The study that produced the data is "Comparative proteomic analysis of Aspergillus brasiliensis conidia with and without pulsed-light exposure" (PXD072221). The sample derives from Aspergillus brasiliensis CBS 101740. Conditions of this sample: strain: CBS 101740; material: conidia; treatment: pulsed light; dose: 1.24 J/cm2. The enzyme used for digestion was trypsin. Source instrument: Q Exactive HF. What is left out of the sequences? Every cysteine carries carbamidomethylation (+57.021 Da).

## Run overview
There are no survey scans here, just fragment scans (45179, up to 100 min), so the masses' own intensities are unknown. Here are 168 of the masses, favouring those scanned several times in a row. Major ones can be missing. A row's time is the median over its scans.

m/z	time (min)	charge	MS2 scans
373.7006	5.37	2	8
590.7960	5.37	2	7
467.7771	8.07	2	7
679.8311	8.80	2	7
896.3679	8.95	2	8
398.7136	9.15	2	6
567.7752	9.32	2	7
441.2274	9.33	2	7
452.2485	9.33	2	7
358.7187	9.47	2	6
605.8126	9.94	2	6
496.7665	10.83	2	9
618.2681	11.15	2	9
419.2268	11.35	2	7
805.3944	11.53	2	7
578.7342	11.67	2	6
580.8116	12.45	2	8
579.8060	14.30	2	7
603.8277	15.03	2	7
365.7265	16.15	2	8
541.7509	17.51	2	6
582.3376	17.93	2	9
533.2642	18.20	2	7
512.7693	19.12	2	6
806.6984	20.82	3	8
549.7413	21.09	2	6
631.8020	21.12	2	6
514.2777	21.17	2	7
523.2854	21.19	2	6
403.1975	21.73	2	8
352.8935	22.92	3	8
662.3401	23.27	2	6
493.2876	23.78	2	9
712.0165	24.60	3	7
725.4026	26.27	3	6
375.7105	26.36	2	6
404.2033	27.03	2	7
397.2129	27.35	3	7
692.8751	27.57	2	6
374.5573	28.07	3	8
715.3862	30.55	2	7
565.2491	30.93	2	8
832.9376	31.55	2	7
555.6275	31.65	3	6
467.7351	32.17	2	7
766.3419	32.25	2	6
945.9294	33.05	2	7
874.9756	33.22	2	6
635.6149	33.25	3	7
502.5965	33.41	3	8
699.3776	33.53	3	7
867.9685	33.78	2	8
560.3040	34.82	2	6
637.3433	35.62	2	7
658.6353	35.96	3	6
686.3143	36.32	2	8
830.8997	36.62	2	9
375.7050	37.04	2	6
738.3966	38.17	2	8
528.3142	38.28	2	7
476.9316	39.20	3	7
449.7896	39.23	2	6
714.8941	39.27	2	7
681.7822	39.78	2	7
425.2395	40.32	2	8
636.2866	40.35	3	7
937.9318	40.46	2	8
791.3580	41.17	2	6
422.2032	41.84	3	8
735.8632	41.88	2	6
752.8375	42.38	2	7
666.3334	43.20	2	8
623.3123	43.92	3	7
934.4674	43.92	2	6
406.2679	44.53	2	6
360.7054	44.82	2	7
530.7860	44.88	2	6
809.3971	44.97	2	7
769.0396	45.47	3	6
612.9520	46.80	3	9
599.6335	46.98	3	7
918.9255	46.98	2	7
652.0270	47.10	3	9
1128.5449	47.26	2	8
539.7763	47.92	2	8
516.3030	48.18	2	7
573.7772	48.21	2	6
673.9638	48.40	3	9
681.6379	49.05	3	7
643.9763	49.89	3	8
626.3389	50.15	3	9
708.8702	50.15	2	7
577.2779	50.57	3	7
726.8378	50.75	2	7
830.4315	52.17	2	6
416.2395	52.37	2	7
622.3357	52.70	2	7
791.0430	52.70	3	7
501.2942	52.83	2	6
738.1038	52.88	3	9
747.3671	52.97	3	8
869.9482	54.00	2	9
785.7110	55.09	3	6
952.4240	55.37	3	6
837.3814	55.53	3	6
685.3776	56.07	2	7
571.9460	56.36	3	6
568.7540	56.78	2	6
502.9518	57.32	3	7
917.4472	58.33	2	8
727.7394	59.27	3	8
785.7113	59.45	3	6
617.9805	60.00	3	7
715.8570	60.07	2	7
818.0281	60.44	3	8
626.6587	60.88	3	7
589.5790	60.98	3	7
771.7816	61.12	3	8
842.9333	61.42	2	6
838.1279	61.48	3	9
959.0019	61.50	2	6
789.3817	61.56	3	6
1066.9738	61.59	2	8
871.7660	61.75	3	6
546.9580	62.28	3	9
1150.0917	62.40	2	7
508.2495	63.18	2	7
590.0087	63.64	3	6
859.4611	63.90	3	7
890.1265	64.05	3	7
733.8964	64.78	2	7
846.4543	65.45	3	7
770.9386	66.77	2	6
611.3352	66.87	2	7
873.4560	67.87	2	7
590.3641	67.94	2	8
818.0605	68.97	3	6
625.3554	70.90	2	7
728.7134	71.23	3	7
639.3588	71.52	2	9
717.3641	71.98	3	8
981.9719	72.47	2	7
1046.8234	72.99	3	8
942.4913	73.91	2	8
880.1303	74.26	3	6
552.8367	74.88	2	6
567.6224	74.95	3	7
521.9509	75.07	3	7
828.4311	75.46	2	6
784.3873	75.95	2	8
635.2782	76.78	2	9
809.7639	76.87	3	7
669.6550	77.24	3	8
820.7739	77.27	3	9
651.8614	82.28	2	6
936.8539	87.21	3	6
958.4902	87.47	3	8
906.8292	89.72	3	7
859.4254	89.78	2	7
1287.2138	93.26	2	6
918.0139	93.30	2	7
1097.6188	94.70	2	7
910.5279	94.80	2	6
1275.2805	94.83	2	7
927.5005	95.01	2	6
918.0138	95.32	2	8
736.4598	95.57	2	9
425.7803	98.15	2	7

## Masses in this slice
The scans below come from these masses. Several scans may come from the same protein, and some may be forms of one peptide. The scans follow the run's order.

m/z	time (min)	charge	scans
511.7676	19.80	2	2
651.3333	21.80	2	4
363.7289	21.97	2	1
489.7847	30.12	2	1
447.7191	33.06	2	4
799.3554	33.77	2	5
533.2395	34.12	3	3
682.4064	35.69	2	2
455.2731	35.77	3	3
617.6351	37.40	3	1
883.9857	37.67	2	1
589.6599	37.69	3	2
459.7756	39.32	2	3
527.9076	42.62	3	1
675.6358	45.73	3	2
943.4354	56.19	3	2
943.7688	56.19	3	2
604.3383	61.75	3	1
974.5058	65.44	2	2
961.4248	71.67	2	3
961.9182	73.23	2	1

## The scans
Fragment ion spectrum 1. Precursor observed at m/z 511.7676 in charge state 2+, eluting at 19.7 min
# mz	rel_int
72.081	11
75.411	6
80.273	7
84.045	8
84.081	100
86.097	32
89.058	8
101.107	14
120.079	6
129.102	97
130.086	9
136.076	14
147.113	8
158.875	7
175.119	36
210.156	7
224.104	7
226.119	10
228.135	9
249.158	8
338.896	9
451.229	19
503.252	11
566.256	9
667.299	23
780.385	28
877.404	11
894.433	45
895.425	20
Sequence: KNLTDFER
Assignment confidence: 99%
Protein: KOW domain-containing protein (ASPBRDRAFT_77378, A0A1L9UBR2)
Labelled peaks:
* 175.119 = y1
* 451.229 = y3
* 566.256 = y4
* 667.299 = y5
* 780.385 = y6
* 894.433 = y7
* 877.404 = y7-NH3
* 226.119 = b2-NH3
* 101.107 = a1
* 503.252 = prec-NH3^2
* 228.135 = int NL
* 84.045 = E-H2O immonium
* 84.081 = K-NH3 immonium
* 86.097 = L/I immonium
* 120.079 = F immonium

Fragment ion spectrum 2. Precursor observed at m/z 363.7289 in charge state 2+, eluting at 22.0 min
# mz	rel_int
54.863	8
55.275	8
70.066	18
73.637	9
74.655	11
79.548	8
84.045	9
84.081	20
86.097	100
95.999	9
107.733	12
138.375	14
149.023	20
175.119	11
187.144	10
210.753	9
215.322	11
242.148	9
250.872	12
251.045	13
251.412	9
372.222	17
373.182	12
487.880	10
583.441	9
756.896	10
Sequence: AAVLPQK
Assignment confidence: 65%
Protein: C2H2-type domain-containing protein (ASPBRDRAFT_58054, A0A1L9UAK4), if the peptide is right
Labelled peaks:
* 372.222 = y3
* 242.148 = b3
* 70.066 = P immonium
* 84.045 = Q-NH3 immonium
* 84.081 = K-NH3 immonium
* 86.097 = L/I immonium

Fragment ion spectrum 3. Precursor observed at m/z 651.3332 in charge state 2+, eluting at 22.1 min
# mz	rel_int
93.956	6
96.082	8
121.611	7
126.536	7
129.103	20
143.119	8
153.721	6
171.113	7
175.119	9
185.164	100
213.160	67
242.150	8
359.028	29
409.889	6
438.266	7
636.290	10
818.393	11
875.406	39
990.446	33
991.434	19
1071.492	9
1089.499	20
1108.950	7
Sequence: VLVDGPSTEEQK
Assignment confidence: 90%
Protein: KOW domain-containing protein (ASPBRDRAFT_77378, A0A1L9UBR2)
Labelled peaks:
* 818.393 = y7
* 875.406 = y8
* 990.446 = y9
* 1089.499 = y10
* 213.160 = b2
* 129.103 = y1-H2O
* 1071.492 = y10-H2O
* 185.164 = a2

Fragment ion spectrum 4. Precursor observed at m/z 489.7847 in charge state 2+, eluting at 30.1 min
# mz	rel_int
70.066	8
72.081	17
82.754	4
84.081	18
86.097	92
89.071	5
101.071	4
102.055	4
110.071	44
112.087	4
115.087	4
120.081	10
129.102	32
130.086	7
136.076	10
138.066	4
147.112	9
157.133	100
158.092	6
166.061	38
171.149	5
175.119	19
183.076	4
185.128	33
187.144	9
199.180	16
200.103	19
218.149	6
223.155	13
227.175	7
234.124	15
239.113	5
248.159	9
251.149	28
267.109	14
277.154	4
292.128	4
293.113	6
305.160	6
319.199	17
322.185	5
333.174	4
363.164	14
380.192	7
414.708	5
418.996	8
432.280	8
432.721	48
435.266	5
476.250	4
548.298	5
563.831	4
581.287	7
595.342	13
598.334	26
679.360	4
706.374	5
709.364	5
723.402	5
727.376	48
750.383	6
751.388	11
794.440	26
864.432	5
Sequence: AIAQYIATK
Assignment confidence: 99%
Protein: GST N-terminal domain-containing protein (ASPBRDRAFT_35578, A0A1L9U2M5)
Labelled peaks:
* 147.112 = y1
* 248.159 = y2
* 319.199 = y3
* 432.280 = y4
* 595.342 = y5
* 723.402 = y6
* 794.440 = y7
* 185.128 = b2
* 129.102 = y1-H2O
* 130.086 = y1-NH3
* 706.374 = y6-NH3
* 157.133 = a2
* 363.164 = int AQY
* 476.250 = int IAQY
* 84.081 = K-NH3 immonium
* 86.097 = L/I immonium
* 101.071 = Q immonium
* 136.076 = Y immonium
Looks chimeric with: IHEYLFR/2 at m/z 489.26, with y1 175.119, b2 251.149, y2 322.185, b3 380.192, y4 598.334, y5 727.376, y6 864.432

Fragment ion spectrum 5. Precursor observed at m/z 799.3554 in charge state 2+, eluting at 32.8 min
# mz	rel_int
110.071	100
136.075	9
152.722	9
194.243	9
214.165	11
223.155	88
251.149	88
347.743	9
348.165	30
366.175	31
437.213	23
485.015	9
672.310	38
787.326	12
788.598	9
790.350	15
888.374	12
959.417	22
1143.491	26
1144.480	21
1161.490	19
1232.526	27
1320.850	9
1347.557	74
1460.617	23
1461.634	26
Sequence: HLDAW(ox)ATDYNGYR
Assignment confidence: 90%
Protein: Jacalin-type lectin domain-containing protein (ASPBRDRAFT_59581, A0A1L9U538)
Labelled peaks:
* 672.310 = y5
* 787.326 = y6
* 888.374 = y7
* 959.417 = y8
* 1161.490 = y9
* 1232.526 = y10
* 1347.557 = y11
* 251.149 = b2
* 366.175 = b3
* 437.213 = b4
* 1143.491 = y9-H2O
* 348.165 = b3-H2O
* 223.155 = a2
* 790.350 = prec-H2O^2
* 110.071 = H immonium
* 136.075 = Y immonium

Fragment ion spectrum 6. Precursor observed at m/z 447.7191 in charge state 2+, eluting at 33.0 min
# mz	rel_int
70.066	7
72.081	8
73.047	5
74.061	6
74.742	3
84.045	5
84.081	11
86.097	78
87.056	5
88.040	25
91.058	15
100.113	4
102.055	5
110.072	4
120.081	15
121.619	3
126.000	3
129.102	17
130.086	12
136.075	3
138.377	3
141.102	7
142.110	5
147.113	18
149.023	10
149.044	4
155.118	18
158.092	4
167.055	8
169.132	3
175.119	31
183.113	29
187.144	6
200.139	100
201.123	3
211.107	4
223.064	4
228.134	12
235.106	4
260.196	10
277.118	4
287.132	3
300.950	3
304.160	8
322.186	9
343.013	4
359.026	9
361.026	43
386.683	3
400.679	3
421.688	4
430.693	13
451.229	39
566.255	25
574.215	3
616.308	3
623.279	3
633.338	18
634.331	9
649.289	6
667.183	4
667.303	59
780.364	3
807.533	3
Against scan 1, the neutral mass is about 128.10 Da lighter. The peaks in common include that scan's y1, y3, y4 and y5.
Sequence: NLTDFER
Assignment confidence: 99%
Protein: KOW domain-containing protein (ASPBRDRAFT_77378, A0A1L9UBR2)
Labelled peaks:
* 175.119 = y1
* 304.160 = y2
* 451.229 = y3
* 566.255 = y4
* 667.303 = y5
* 228.134 = b2
* 158.092 = y1-NH3
* 287.132 = y2-NH3
* 649.289 = y5-H2O
* 211.107 = b2-NH3
* 87.056 = a1
* 200.139 = a2
* 277.118 = int FE
* 74.061 = T immonium
* 84.045 = E-H2O immonium
* 86.097 = L/I immonium
* 88.040 = D immonium
* 102.055 = E immonium
* 120.081 = F immonium

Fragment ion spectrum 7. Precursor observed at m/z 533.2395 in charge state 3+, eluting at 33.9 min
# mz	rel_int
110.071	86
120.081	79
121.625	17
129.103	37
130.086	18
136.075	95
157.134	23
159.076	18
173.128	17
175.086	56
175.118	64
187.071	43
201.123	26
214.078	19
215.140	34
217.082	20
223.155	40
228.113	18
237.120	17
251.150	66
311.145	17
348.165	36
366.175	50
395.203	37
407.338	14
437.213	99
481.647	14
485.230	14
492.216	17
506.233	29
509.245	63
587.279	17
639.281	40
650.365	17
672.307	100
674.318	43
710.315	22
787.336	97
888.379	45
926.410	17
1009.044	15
Same neutral mass as scan 5, at another charge. Recurring here: scan 5's b2, b3, b4, y5, y6 and y7.
Sequence: HLDAW(ox)ATDYNGYR
Assignment confidence: 90%
Protein: Jacalin-type lectin domain-containing protein (ASPBRDRAFT_59581, A0A1L9U538)
Labelled peaks:
* 175.118 = y1
* 395.203 = y3
* 509.245 = y4
* 672.307 = y5
* 787.336 = y6
* 888.379 = y7
* 251.150 = b2
* 366.175 = b3
* 437.213 = b4
* 639.281 = b5
* 710.315 = b6
* 926.410 = b8
* 492.216 = y4-NH3
* 348.165 = b3-H2O
* 311.145 = b5-H2O^2
* 223.155 = a2
* 159.076 = int DA-CO
* 187.071 = int DA
* 217.082 = int TD
* 110.071 = H immonium
* 136.075 = Y immonium

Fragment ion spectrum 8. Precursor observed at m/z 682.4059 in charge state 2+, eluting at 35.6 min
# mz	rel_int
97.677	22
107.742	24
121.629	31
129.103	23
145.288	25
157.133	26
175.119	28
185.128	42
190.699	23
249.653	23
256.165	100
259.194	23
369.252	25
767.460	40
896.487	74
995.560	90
Sequence: LAAIVEIVDHKR
Assignment confidence: 99%
Protein: KOW domain-containing protein (ASPBRDRAFT_77378, A0A1L9UBR2)
Labelled peaks:
* 175.119 = y1
* 767.460 = y6
* 896.487 = y7
* 995.560 = y8
* 185.128 = b2
* 256.165 = b3
* 369.252 = b4
* 157.133 = a2

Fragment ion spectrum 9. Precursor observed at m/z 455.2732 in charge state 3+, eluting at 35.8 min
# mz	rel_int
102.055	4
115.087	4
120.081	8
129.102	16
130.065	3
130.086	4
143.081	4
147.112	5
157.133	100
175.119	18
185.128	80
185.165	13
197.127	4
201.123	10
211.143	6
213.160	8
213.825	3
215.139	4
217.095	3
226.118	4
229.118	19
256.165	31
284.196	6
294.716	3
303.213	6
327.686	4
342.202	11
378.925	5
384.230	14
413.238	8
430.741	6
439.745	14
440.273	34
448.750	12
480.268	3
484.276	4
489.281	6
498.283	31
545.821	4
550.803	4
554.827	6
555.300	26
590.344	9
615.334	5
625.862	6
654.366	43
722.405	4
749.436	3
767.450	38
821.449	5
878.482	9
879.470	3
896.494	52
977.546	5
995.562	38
The same neutral mass as scan 8, in a different charge state and at about the same time. The peaks in common include scan 8's b2, b3, y1, y6, y7 and y8.
Sequence: LAAIVEIVDHKR
Assignment confidence: 99%
Protein: KOW domain-containing protein (ASPBRDRAFT_77378, A0A1L9UBR2)
Labelled peaks:
* 175.119 = y1
* 303.213 = y2
* 440.273 = y3
* 555.300 = y4
* 654.366 = y5
* 327.686 = y5^2
* 767.450 = y6
* 384.230 = y6^2
* 896.494 = y7
* 448.750 = y7^2
* 995.562 = y8
* 498.283 = y8^2
* 554.827 = y9^2
* 590.344 = y10^2
* 625.862 = y11^2
* 185.128 = b2
* 256.165 = b3
* 749.436 = y6-H2O
* 878.482 = y7-H2O
* 879.470 = y7-NH3
* 439.745 = y7-H2O^2
* 977.546 = y8-H2O
* 489.281 = y8-H2O^2
* 545.821 = y9-H2O^2
* 157.133 = a2
* 115.087 = int AA-CO
* 143.081 = int AA
* 185.165 = int IV-CO
* 201.123 = int VE-CO
* 213.160 = int IV
* 229.118 = int VE
* 284.196 = int AIV
* 342.202 = int IVE
* 413.238 = int AIVE
* 102.055 = E immonium

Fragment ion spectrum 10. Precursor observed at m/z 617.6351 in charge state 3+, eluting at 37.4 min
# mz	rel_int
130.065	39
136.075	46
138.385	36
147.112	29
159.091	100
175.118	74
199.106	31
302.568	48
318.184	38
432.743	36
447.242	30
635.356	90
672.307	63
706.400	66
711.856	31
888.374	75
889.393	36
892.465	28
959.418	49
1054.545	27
Compared with scan 7, the neutral mass is about 253.19 Da heavier. Recurring here: scan 7's y1, y5 and y7. Shifted by that mass: that scan's b5 to 892.465 (b7 here).
Sequence: LRHLDAWATDYNGYR
Assignment confidence: 90%
Protein: Jacalin-type lectin domain-containing protein (ASPBRDRAFT_59581, A0A1L9U538)
Labelled peaks:
* 175.118 = y1
* 672.307 = y5
* 888.374 = y7
* 959.418 = y8
* 635.356 = b5
* 318.184 = b5^2
* 706.400 = b6
* 892.465 = b7
* 136.075 = Y immonium
* 159.091 = W immonium

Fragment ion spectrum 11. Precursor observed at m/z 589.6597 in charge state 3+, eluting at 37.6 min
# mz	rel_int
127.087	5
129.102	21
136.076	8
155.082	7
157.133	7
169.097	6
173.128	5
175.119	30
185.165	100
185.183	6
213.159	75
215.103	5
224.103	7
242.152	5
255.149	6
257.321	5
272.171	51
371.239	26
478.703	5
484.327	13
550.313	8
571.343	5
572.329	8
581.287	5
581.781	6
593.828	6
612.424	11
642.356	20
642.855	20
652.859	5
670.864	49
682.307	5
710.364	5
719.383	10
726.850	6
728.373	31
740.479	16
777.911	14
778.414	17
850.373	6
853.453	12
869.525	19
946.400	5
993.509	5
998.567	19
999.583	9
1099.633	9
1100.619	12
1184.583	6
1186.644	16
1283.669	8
Sequence: VLVDGPSTEEQKIVPR
Assignment confidence: 99%
Protein: KOW domain-containing protein (ASPBRDRAFT_77378, A0A1L9UBR2)
Labelled peaks:
* 175.119 = y1
* 272.171 = y2
* 371.239 = y3
* 484.327 = y4
* 612.424 = y5
* 740.479 = y6
* 869.525 = y7
* 998.567 = y8
* 550.313 = y9^2
* 1186.644 = y10
* 593.828 = y10^2
* 642.356 = y11^2
* 670.864 = y12^2
* 728.373 = y13^2
* 777.911 = y14^2
* 213.159 = b2
* 1283.669 = b12
* 255.149 = y2-NH3
* 719.383 = y13-H2O^2
* 185.165 = a2
* 127.087 = int GP-CO
* 155.082 = int GP
* 215.103 = int VD
* 642.855 = y11^2 M+1
* 778.414 = y14^2 M+1

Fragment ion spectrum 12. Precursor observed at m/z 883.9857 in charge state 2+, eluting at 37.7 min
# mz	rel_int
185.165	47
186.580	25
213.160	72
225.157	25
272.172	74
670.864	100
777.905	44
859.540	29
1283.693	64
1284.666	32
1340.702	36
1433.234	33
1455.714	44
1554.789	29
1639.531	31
The same neutral mass as scan 11, at another charge and at about the same time. The peaks in common include scan 11's b2, y2, y12^2 and y14^2.
Sequence: VLVDGPSTEEQKIVPR
Assignment confidence: 90%
Protein: KOW domain-containing protein (ASPBRDRAFT_77378, A0A1L9UBR2)
Labelled peaks:
* 272.172 = y2
* 1283.693 = y11
* 1340.702 = y12
* 670.864 = y12^2
* 1554.789 = y14
* 777.905 = y14^2
* 213.160 = b2
* 185.165 = a2

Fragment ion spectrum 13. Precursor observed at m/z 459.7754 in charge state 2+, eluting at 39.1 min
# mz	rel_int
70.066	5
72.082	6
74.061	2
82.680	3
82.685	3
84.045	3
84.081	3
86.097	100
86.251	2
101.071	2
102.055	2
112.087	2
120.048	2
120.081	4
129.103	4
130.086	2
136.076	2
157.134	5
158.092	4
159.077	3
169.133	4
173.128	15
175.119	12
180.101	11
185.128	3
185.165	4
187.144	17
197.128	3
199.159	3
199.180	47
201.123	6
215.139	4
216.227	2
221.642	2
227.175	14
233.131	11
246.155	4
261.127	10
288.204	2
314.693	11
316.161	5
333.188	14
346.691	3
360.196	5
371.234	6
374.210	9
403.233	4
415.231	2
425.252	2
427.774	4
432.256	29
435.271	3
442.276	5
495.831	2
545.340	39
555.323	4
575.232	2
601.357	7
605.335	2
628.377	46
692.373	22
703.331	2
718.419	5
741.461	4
Sequence: ILM(ox)EKIR
Assignment confidence: 60%
Protein: GST N-terminal domain-containing protein (ASPBRDRAFT_35578, A0A1L9U2M5), if the peptide is right
Labelled peaks:
* 175.119 = y1
* 288.204 = y2
* 545.340 = y4
* 692.373 = y5
* 346.691 = y5^2
* 403.233 = y6^2
* 227.175 = b2
* 374.210 = b3
* 158.092 = y1-NH3
* 628.377 = y5-CH4SO
* 314.693 = y5-CH4SO^2
* 741.461 = y6-CH4SO
* 371.234 = y6-CH4SO^2
* 199.180 = a2
* 427.774 = prec-CH4SO^2
* 233.131 = int LM(ox)-CO
* 261.127 = int LM(ox)
* 84.045 = E-H2O immonium
* 84.081 = K-NH3 immonium
* 86.097 = L/I immonium
* 102.055 = E immonium
* 112.087 = R-NH3 immonium

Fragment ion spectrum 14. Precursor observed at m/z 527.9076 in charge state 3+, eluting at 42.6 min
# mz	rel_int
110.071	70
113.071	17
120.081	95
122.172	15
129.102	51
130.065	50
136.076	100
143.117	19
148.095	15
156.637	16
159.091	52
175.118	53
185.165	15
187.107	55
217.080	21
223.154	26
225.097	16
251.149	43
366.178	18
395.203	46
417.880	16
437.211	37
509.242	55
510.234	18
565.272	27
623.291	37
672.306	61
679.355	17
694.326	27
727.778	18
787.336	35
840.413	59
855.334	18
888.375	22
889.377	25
Compared with scan 5, the neutral mass is about 16.00 Da lighter. The peaks in common include scan 5's b2, b3, b4, y5, y6 and y7.
Sequence: HLDAWATDYNGYR
Assignment confidence: 99%
Protein: Jacalin-type lectin domain-containing protein (ASPBRDRAFT_59581, A0A1L9U538)
Labelled peaks:
* 175.118 = y1
* 395.203 = y3
* 509.242 = y4
* 672.306 = y5
* 787.336 = y6
* 888.375 = y7
* 251.149 = b2
* 366.178 = b3
* 437.211 = b4
* 623.291 = b5
* 694.326 = b6
* 223.154 = a2
* 217.080 = int TD
* 110.071 = H immonium
* 136.076 = Y immonium
* 159.091 = W immonium

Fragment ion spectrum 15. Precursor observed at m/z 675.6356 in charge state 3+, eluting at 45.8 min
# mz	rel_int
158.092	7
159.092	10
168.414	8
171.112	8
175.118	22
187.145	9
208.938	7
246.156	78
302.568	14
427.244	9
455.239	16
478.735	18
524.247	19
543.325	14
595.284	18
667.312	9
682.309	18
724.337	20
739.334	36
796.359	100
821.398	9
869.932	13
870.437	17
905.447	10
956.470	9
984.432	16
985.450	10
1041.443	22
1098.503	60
Sequence: FGLHPDGP(ox)FGGMGGSAYDAR
Assignment confidence: 60%
Other possibilities: FGLHPDGPFGGM(ox)GGSAYDAR, probability 35%
Too few site-determining ions to place the modification firmly.
Protein: Jacalin-type lectin domain-containing protein (ASPBRDRAFT_59581, A0A1L9U538)
Labelled peaks (top candidate):
* 175.118 = y1
* 246.156 = y2
* 524.247 = y4
* 595.284 = y5
* 682.309 = y6
* 739.334 = y7
* 796.359 = y8
* 984.432 = y10
* 1041.443 = y11
* 455.239 = b4
* 667.312 = b6
* 724.337 = b7
* 1098.503 = b11
* 158.092 = y1-NH3
* 427.244 = a4
* 171.112 = int GL

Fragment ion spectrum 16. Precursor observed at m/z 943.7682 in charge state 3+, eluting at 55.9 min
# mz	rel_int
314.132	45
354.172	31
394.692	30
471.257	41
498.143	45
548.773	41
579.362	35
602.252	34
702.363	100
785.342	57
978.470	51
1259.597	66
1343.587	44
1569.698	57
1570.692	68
Sequence: IGGKDPHLN(deam)YYPESYDFEPDETIK with an M+1 precursor
Assignment confidence: 90%
Protein: Jacalin-type lectin domain-containing protein (ASPBRDRAFT_59581, A0A1L9U538)
Labelled peaks:
* 702.363 = y6
* 978.470 = y8
* 1343.587 = y11
* 1569.698 = y13
* 785.342 = y13^2
* 471.257 = b5
* 548.773 = b10^2
* 1259.597 = b11
* 314.132 = int PES
* 1570.692 = y13 M+1

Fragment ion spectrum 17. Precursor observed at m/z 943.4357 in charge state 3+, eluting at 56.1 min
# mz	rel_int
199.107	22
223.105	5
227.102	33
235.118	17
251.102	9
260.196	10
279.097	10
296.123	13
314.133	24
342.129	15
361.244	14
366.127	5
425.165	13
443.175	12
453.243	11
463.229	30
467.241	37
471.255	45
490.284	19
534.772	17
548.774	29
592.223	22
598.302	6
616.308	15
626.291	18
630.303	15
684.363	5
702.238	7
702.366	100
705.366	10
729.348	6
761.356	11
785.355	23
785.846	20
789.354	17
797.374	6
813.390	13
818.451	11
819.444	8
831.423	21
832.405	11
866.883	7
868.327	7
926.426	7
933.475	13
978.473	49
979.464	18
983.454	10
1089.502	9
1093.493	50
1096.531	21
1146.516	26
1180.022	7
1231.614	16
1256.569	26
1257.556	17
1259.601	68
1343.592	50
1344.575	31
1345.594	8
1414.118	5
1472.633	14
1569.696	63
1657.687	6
Sequence: IGGKDPHLN(deam)YYPESYDFEPDETIK
Assignment confidence: 98%
Protein: Jacalin-type lectin domain-containing protein (ASPBRDRAFT_59581, A0A1L9U538)
Labelled peaks:
* 260.196 = y2
* 361.244 = y3
* 490.284 = y4
* 702.366 = y6
* 978.473 = y8
* 1093.493 = y9
* 1256.569 = y10
* 1343.592 = y11
* 1472.633 = y12
* 1569.696 = y13
* 785.355 = y13^2
* 866.883 = y14^2
* 471.255 = b5
* 705.366 = b7
* 818.451 = b8
* 933.475 = b9
* 467.241 = b9^2
* 1096.531 = b10
* 548.774 = b10^2
* 1259.601 = b11
* 630.303 = b11^2
* 684.363 = y6-H2O
* 813.390 = y7-H2O
* 453.243 = b5-H2O
* 1231.614 = a11
* 199.107 = int PE-CO
* 223.105 = int SY-CO
* 227.102 = int PE
* 235.118 = int PH
* 251.102 = int SY
* 279.097 = int N(deam)Y
* 296.123 = int PES-H2O
* 314.133 = int PES
* 342.129 = int EPD
* 366.127 = int SYD
* 443.175 = int PDET
* 463.229 = int DPHL
* 592.223 = int PESYD
* 626.291 = int PHLN(deam)Y
* 789.354 = int PHLN(deam)YY

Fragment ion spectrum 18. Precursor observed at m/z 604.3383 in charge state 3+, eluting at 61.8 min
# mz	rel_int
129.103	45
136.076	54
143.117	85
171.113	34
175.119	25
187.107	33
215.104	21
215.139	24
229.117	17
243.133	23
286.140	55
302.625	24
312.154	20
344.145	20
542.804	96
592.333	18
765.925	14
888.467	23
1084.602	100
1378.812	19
Sequence: GLDVEIVPVDLAKGEQK with an M+1 precursor
Assignment confidence: 90%
Protein: GST N-terminal domain-containing protein (ASPBRDRAFT_35578, A0A1L9U2M5)
Labelled peaks:
* 1084.602 = y10
* 542.804 = y10^2
* 592.333 = y11^2
* 171.113 = b2
* 286.140 = b3
* 129.103 = y1-H2O
* 143.117 = a2
* 187.107 = int DV-CO
* 215.104 = int DV
* 215.139 = int EI-CO
* 229.117 = int LD
* 243.133 = int EI
* 312.154 = int PVD
* 344.145 = int DVE

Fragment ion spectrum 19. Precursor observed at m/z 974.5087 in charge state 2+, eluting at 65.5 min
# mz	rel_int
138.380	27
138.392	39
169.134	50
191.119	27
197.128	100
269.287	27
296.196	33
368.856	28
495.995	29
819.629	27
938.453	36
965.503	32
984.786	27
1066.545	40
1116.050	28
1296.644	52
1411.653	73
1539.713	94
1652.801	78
Sequence: VPVLQDTETGIQIYESR
Assignment confidence: 90%
Protein: GST N-terminal domain-containing protein (ASPBRDRAFT_35578, A0A1L9U2M5)
Labelled peaks:
* 965.503 = y8
* 1066.545 = y9
* 1296.644 = y11
* 1411.653 = y12
* 1539.713 = y13
* 1652.801 = y14
* 197.128 = b2
* 296.196 = b3
* 169.134 = a2

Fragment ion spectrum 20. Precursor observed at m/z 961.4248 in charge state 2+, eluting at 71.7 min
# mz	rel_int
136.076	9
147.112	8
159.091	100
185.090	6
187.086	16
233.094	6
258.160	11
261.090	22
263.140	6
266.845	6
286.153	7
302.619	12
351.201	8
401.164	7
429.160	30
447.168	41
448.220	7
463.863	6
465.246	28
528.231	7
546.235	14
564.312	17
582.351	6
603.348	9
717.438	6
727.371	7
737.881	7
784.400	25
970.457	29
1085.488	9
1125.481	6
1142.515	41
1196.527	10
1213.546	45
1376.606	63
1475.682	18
Sequence: EMWVYAGDGEGYVNGFK
Assignment confidence: 99%
Protein: Jacalin-type lectin domain-containing protein (ASPBRDRAFT_59581, A0A1L9U538)
Labelled peaks:
* 147.112 = y1
* 351.201 = y3
* 465.246 = y4
* 564.312 = y5
* 727.371 = y6
* 784.400 = y7
* 970.457 = y9
* 1085.488 = y10
* 1142.515 = y11
* 1213.546 = y12
* 1376.606 = y13
* 1475.682 = y14
* 261.090 = b2
* 447.168 = b3
* 546.235 = b4
* 448.220 = y4-NH3
* 1125.481 = y11-NH3
* 1196.527 = y12-NH3
* 429.160 = b3-H2O
* 528.231 = b4-H2O
* 233.094 = a2
* 258.160 = int WV-CO
* 263.140 = int VY
* 286.153 = int WV
* 136.076 = Y immonium
* 159.091 = W immonium

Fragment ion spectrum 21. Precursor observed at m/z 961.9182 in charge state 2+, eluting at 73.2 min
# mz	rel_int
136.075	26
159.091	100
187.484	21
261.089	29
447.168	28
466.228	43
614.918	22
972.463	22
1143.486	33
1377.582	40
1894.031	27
Against scan 20, this peptide measures about 0.99 Da heavier. Recurring here: that scan's b2 and b3. Shifted by that mass: scan 20's y4 to 466.228, y11 to 1143.486, y13 to 1377.582.
Sequence: EMWVYAGDGEGYVN(deam)GFK
Assignment confidence: 85%
Protein: Jacalin-type lectin domain-containing protein (ASPBRDRAFT_59581, A0A1L9U538)
Labelled peaks:
* 466.228 = y4
* 1143.486 = y11
* 1377.582 = y13
* 261.089 = b2
* 447.168 = b3
* 136.075 = Y immonium
* 159.091 = W immonium

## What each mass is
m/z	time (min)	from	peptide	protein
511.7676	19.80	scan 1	KNLTDFER	KOW domain-containing protein (A0A1L9UBR2)
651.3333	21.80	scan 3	VLVDGPSTEEQK	KOW domain-containing protein (A0A1L9UBR2)
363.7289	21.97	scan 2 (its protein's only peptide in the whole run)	AAVLPQK (uncertain)	C2H2-type domain-containing protein (A0A1L9UAK4), if the peptide is right (rests on one peptide)
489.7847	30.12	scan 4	AIAQYIATK	GST N-terminal domain-containing protein (A0A1L9U2M5)
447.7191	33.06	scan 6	NLTDFER	KOW domain-containing protein (A0A1L9UBR2)
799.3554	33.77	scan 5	HLDAW(ox)ATDYNGYR	Jacalin-type lectin domain-containing protein (A0A1L9U538)
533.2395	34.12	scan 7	HLDAW(ox)ATDYNGYR	Jacalin-type lectin domain-containing protein (A0A1L9U538)
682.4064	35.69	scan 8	LAAIVEIVDHKR	KOW domain-containing protein (A0A1L9UBR2)
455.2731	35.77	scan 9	LAAIVEIVDHKR	KOW domain-containing protein (A0A1L9UBR2)
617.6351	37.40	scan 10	LRHLDAWATDYNGYR	Jacalin-type lectin domain-containing protein (A0A1L9U538)
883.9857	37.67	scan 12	VLVDGPSTEEQKIVPR	KOW domain-containing protein (A0A1L9UBR2)
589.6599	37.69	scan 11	VLVDGPSTEEQKIVPR	KOW domain-containing protein (A0A1L9UBR2)
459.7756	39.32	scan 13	ILM(ox)EKIR (uncertain)	GST N-terminal domain-containing protein (A0A1L9U2M5), if the peptide is right
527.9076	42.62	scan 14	HLDAWATDYNGYR	Jacalin-type lectin domain-containing protein (A0A1L9U538)
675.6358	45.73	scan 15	FGLHPDGP(ox)FGGMGGSAYDAR (site uncertain)	Jacalin-type lectin domain-containing protein (A0A1L9U538)
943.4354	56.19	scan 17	IGGKDPHLN(deam)YYPESYDFEPDETIK	Jacalin-type lectin domain-containing protein (A0A1L9U538)
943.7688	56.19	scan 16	IGGKDPHLN(deam)YYPESYDFEPDETIK with an M+1 precursor	Jacalin-type lectin domain-containing protein (A0A1L9U538)
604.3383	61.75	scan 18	GLDVEIVPVDLAKGEQK with an M+1 precursor	GST N-terminal domain-containing protein (A0A1L9U2M5)
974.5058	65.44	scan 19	VPVLQDTETGIQIYESR	GST N-terminal domain-containing protein (A0A1L9U2M5)
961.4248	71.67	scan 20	EMWVYAGDGEGYVNGFK	Jacalin-type lectin domain-containing protein (A0A1L9U538)
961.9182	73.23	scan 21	EMWVYAGDGEGYVN(deam)GFK	Jacalin-type lectin domain-containing protein (A0A1L9U538)

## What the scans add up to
- Scans 1, 3, 6, 8, 9, 11 and 12: 5 peptides of KOW domain-containing protein (ASPBRDRAFT_77378, A0A1L9UBR2). These scans cover residues 69-96 and 152-159 of its 187 residues.
- Scans 4, 18 and 19: 3 peptides of GST N-terminal domain-containing protein (ASPBRDRAFT_35578, A0A1L9U2M5). These scans cover residues 585-601 and 615-640 of its 775 residues. Scan 13 may belong here too.
- Scans 5, 7, 10, 14, 15, 16, 17, 20 and 21: 5 peptides of Jacalin-type lectin domain-containing protein (ASPBRDRAFT_59581, A0A1L9U538). These scans cover residues 4-23, 29-43 and 60-100 of its 156 residues.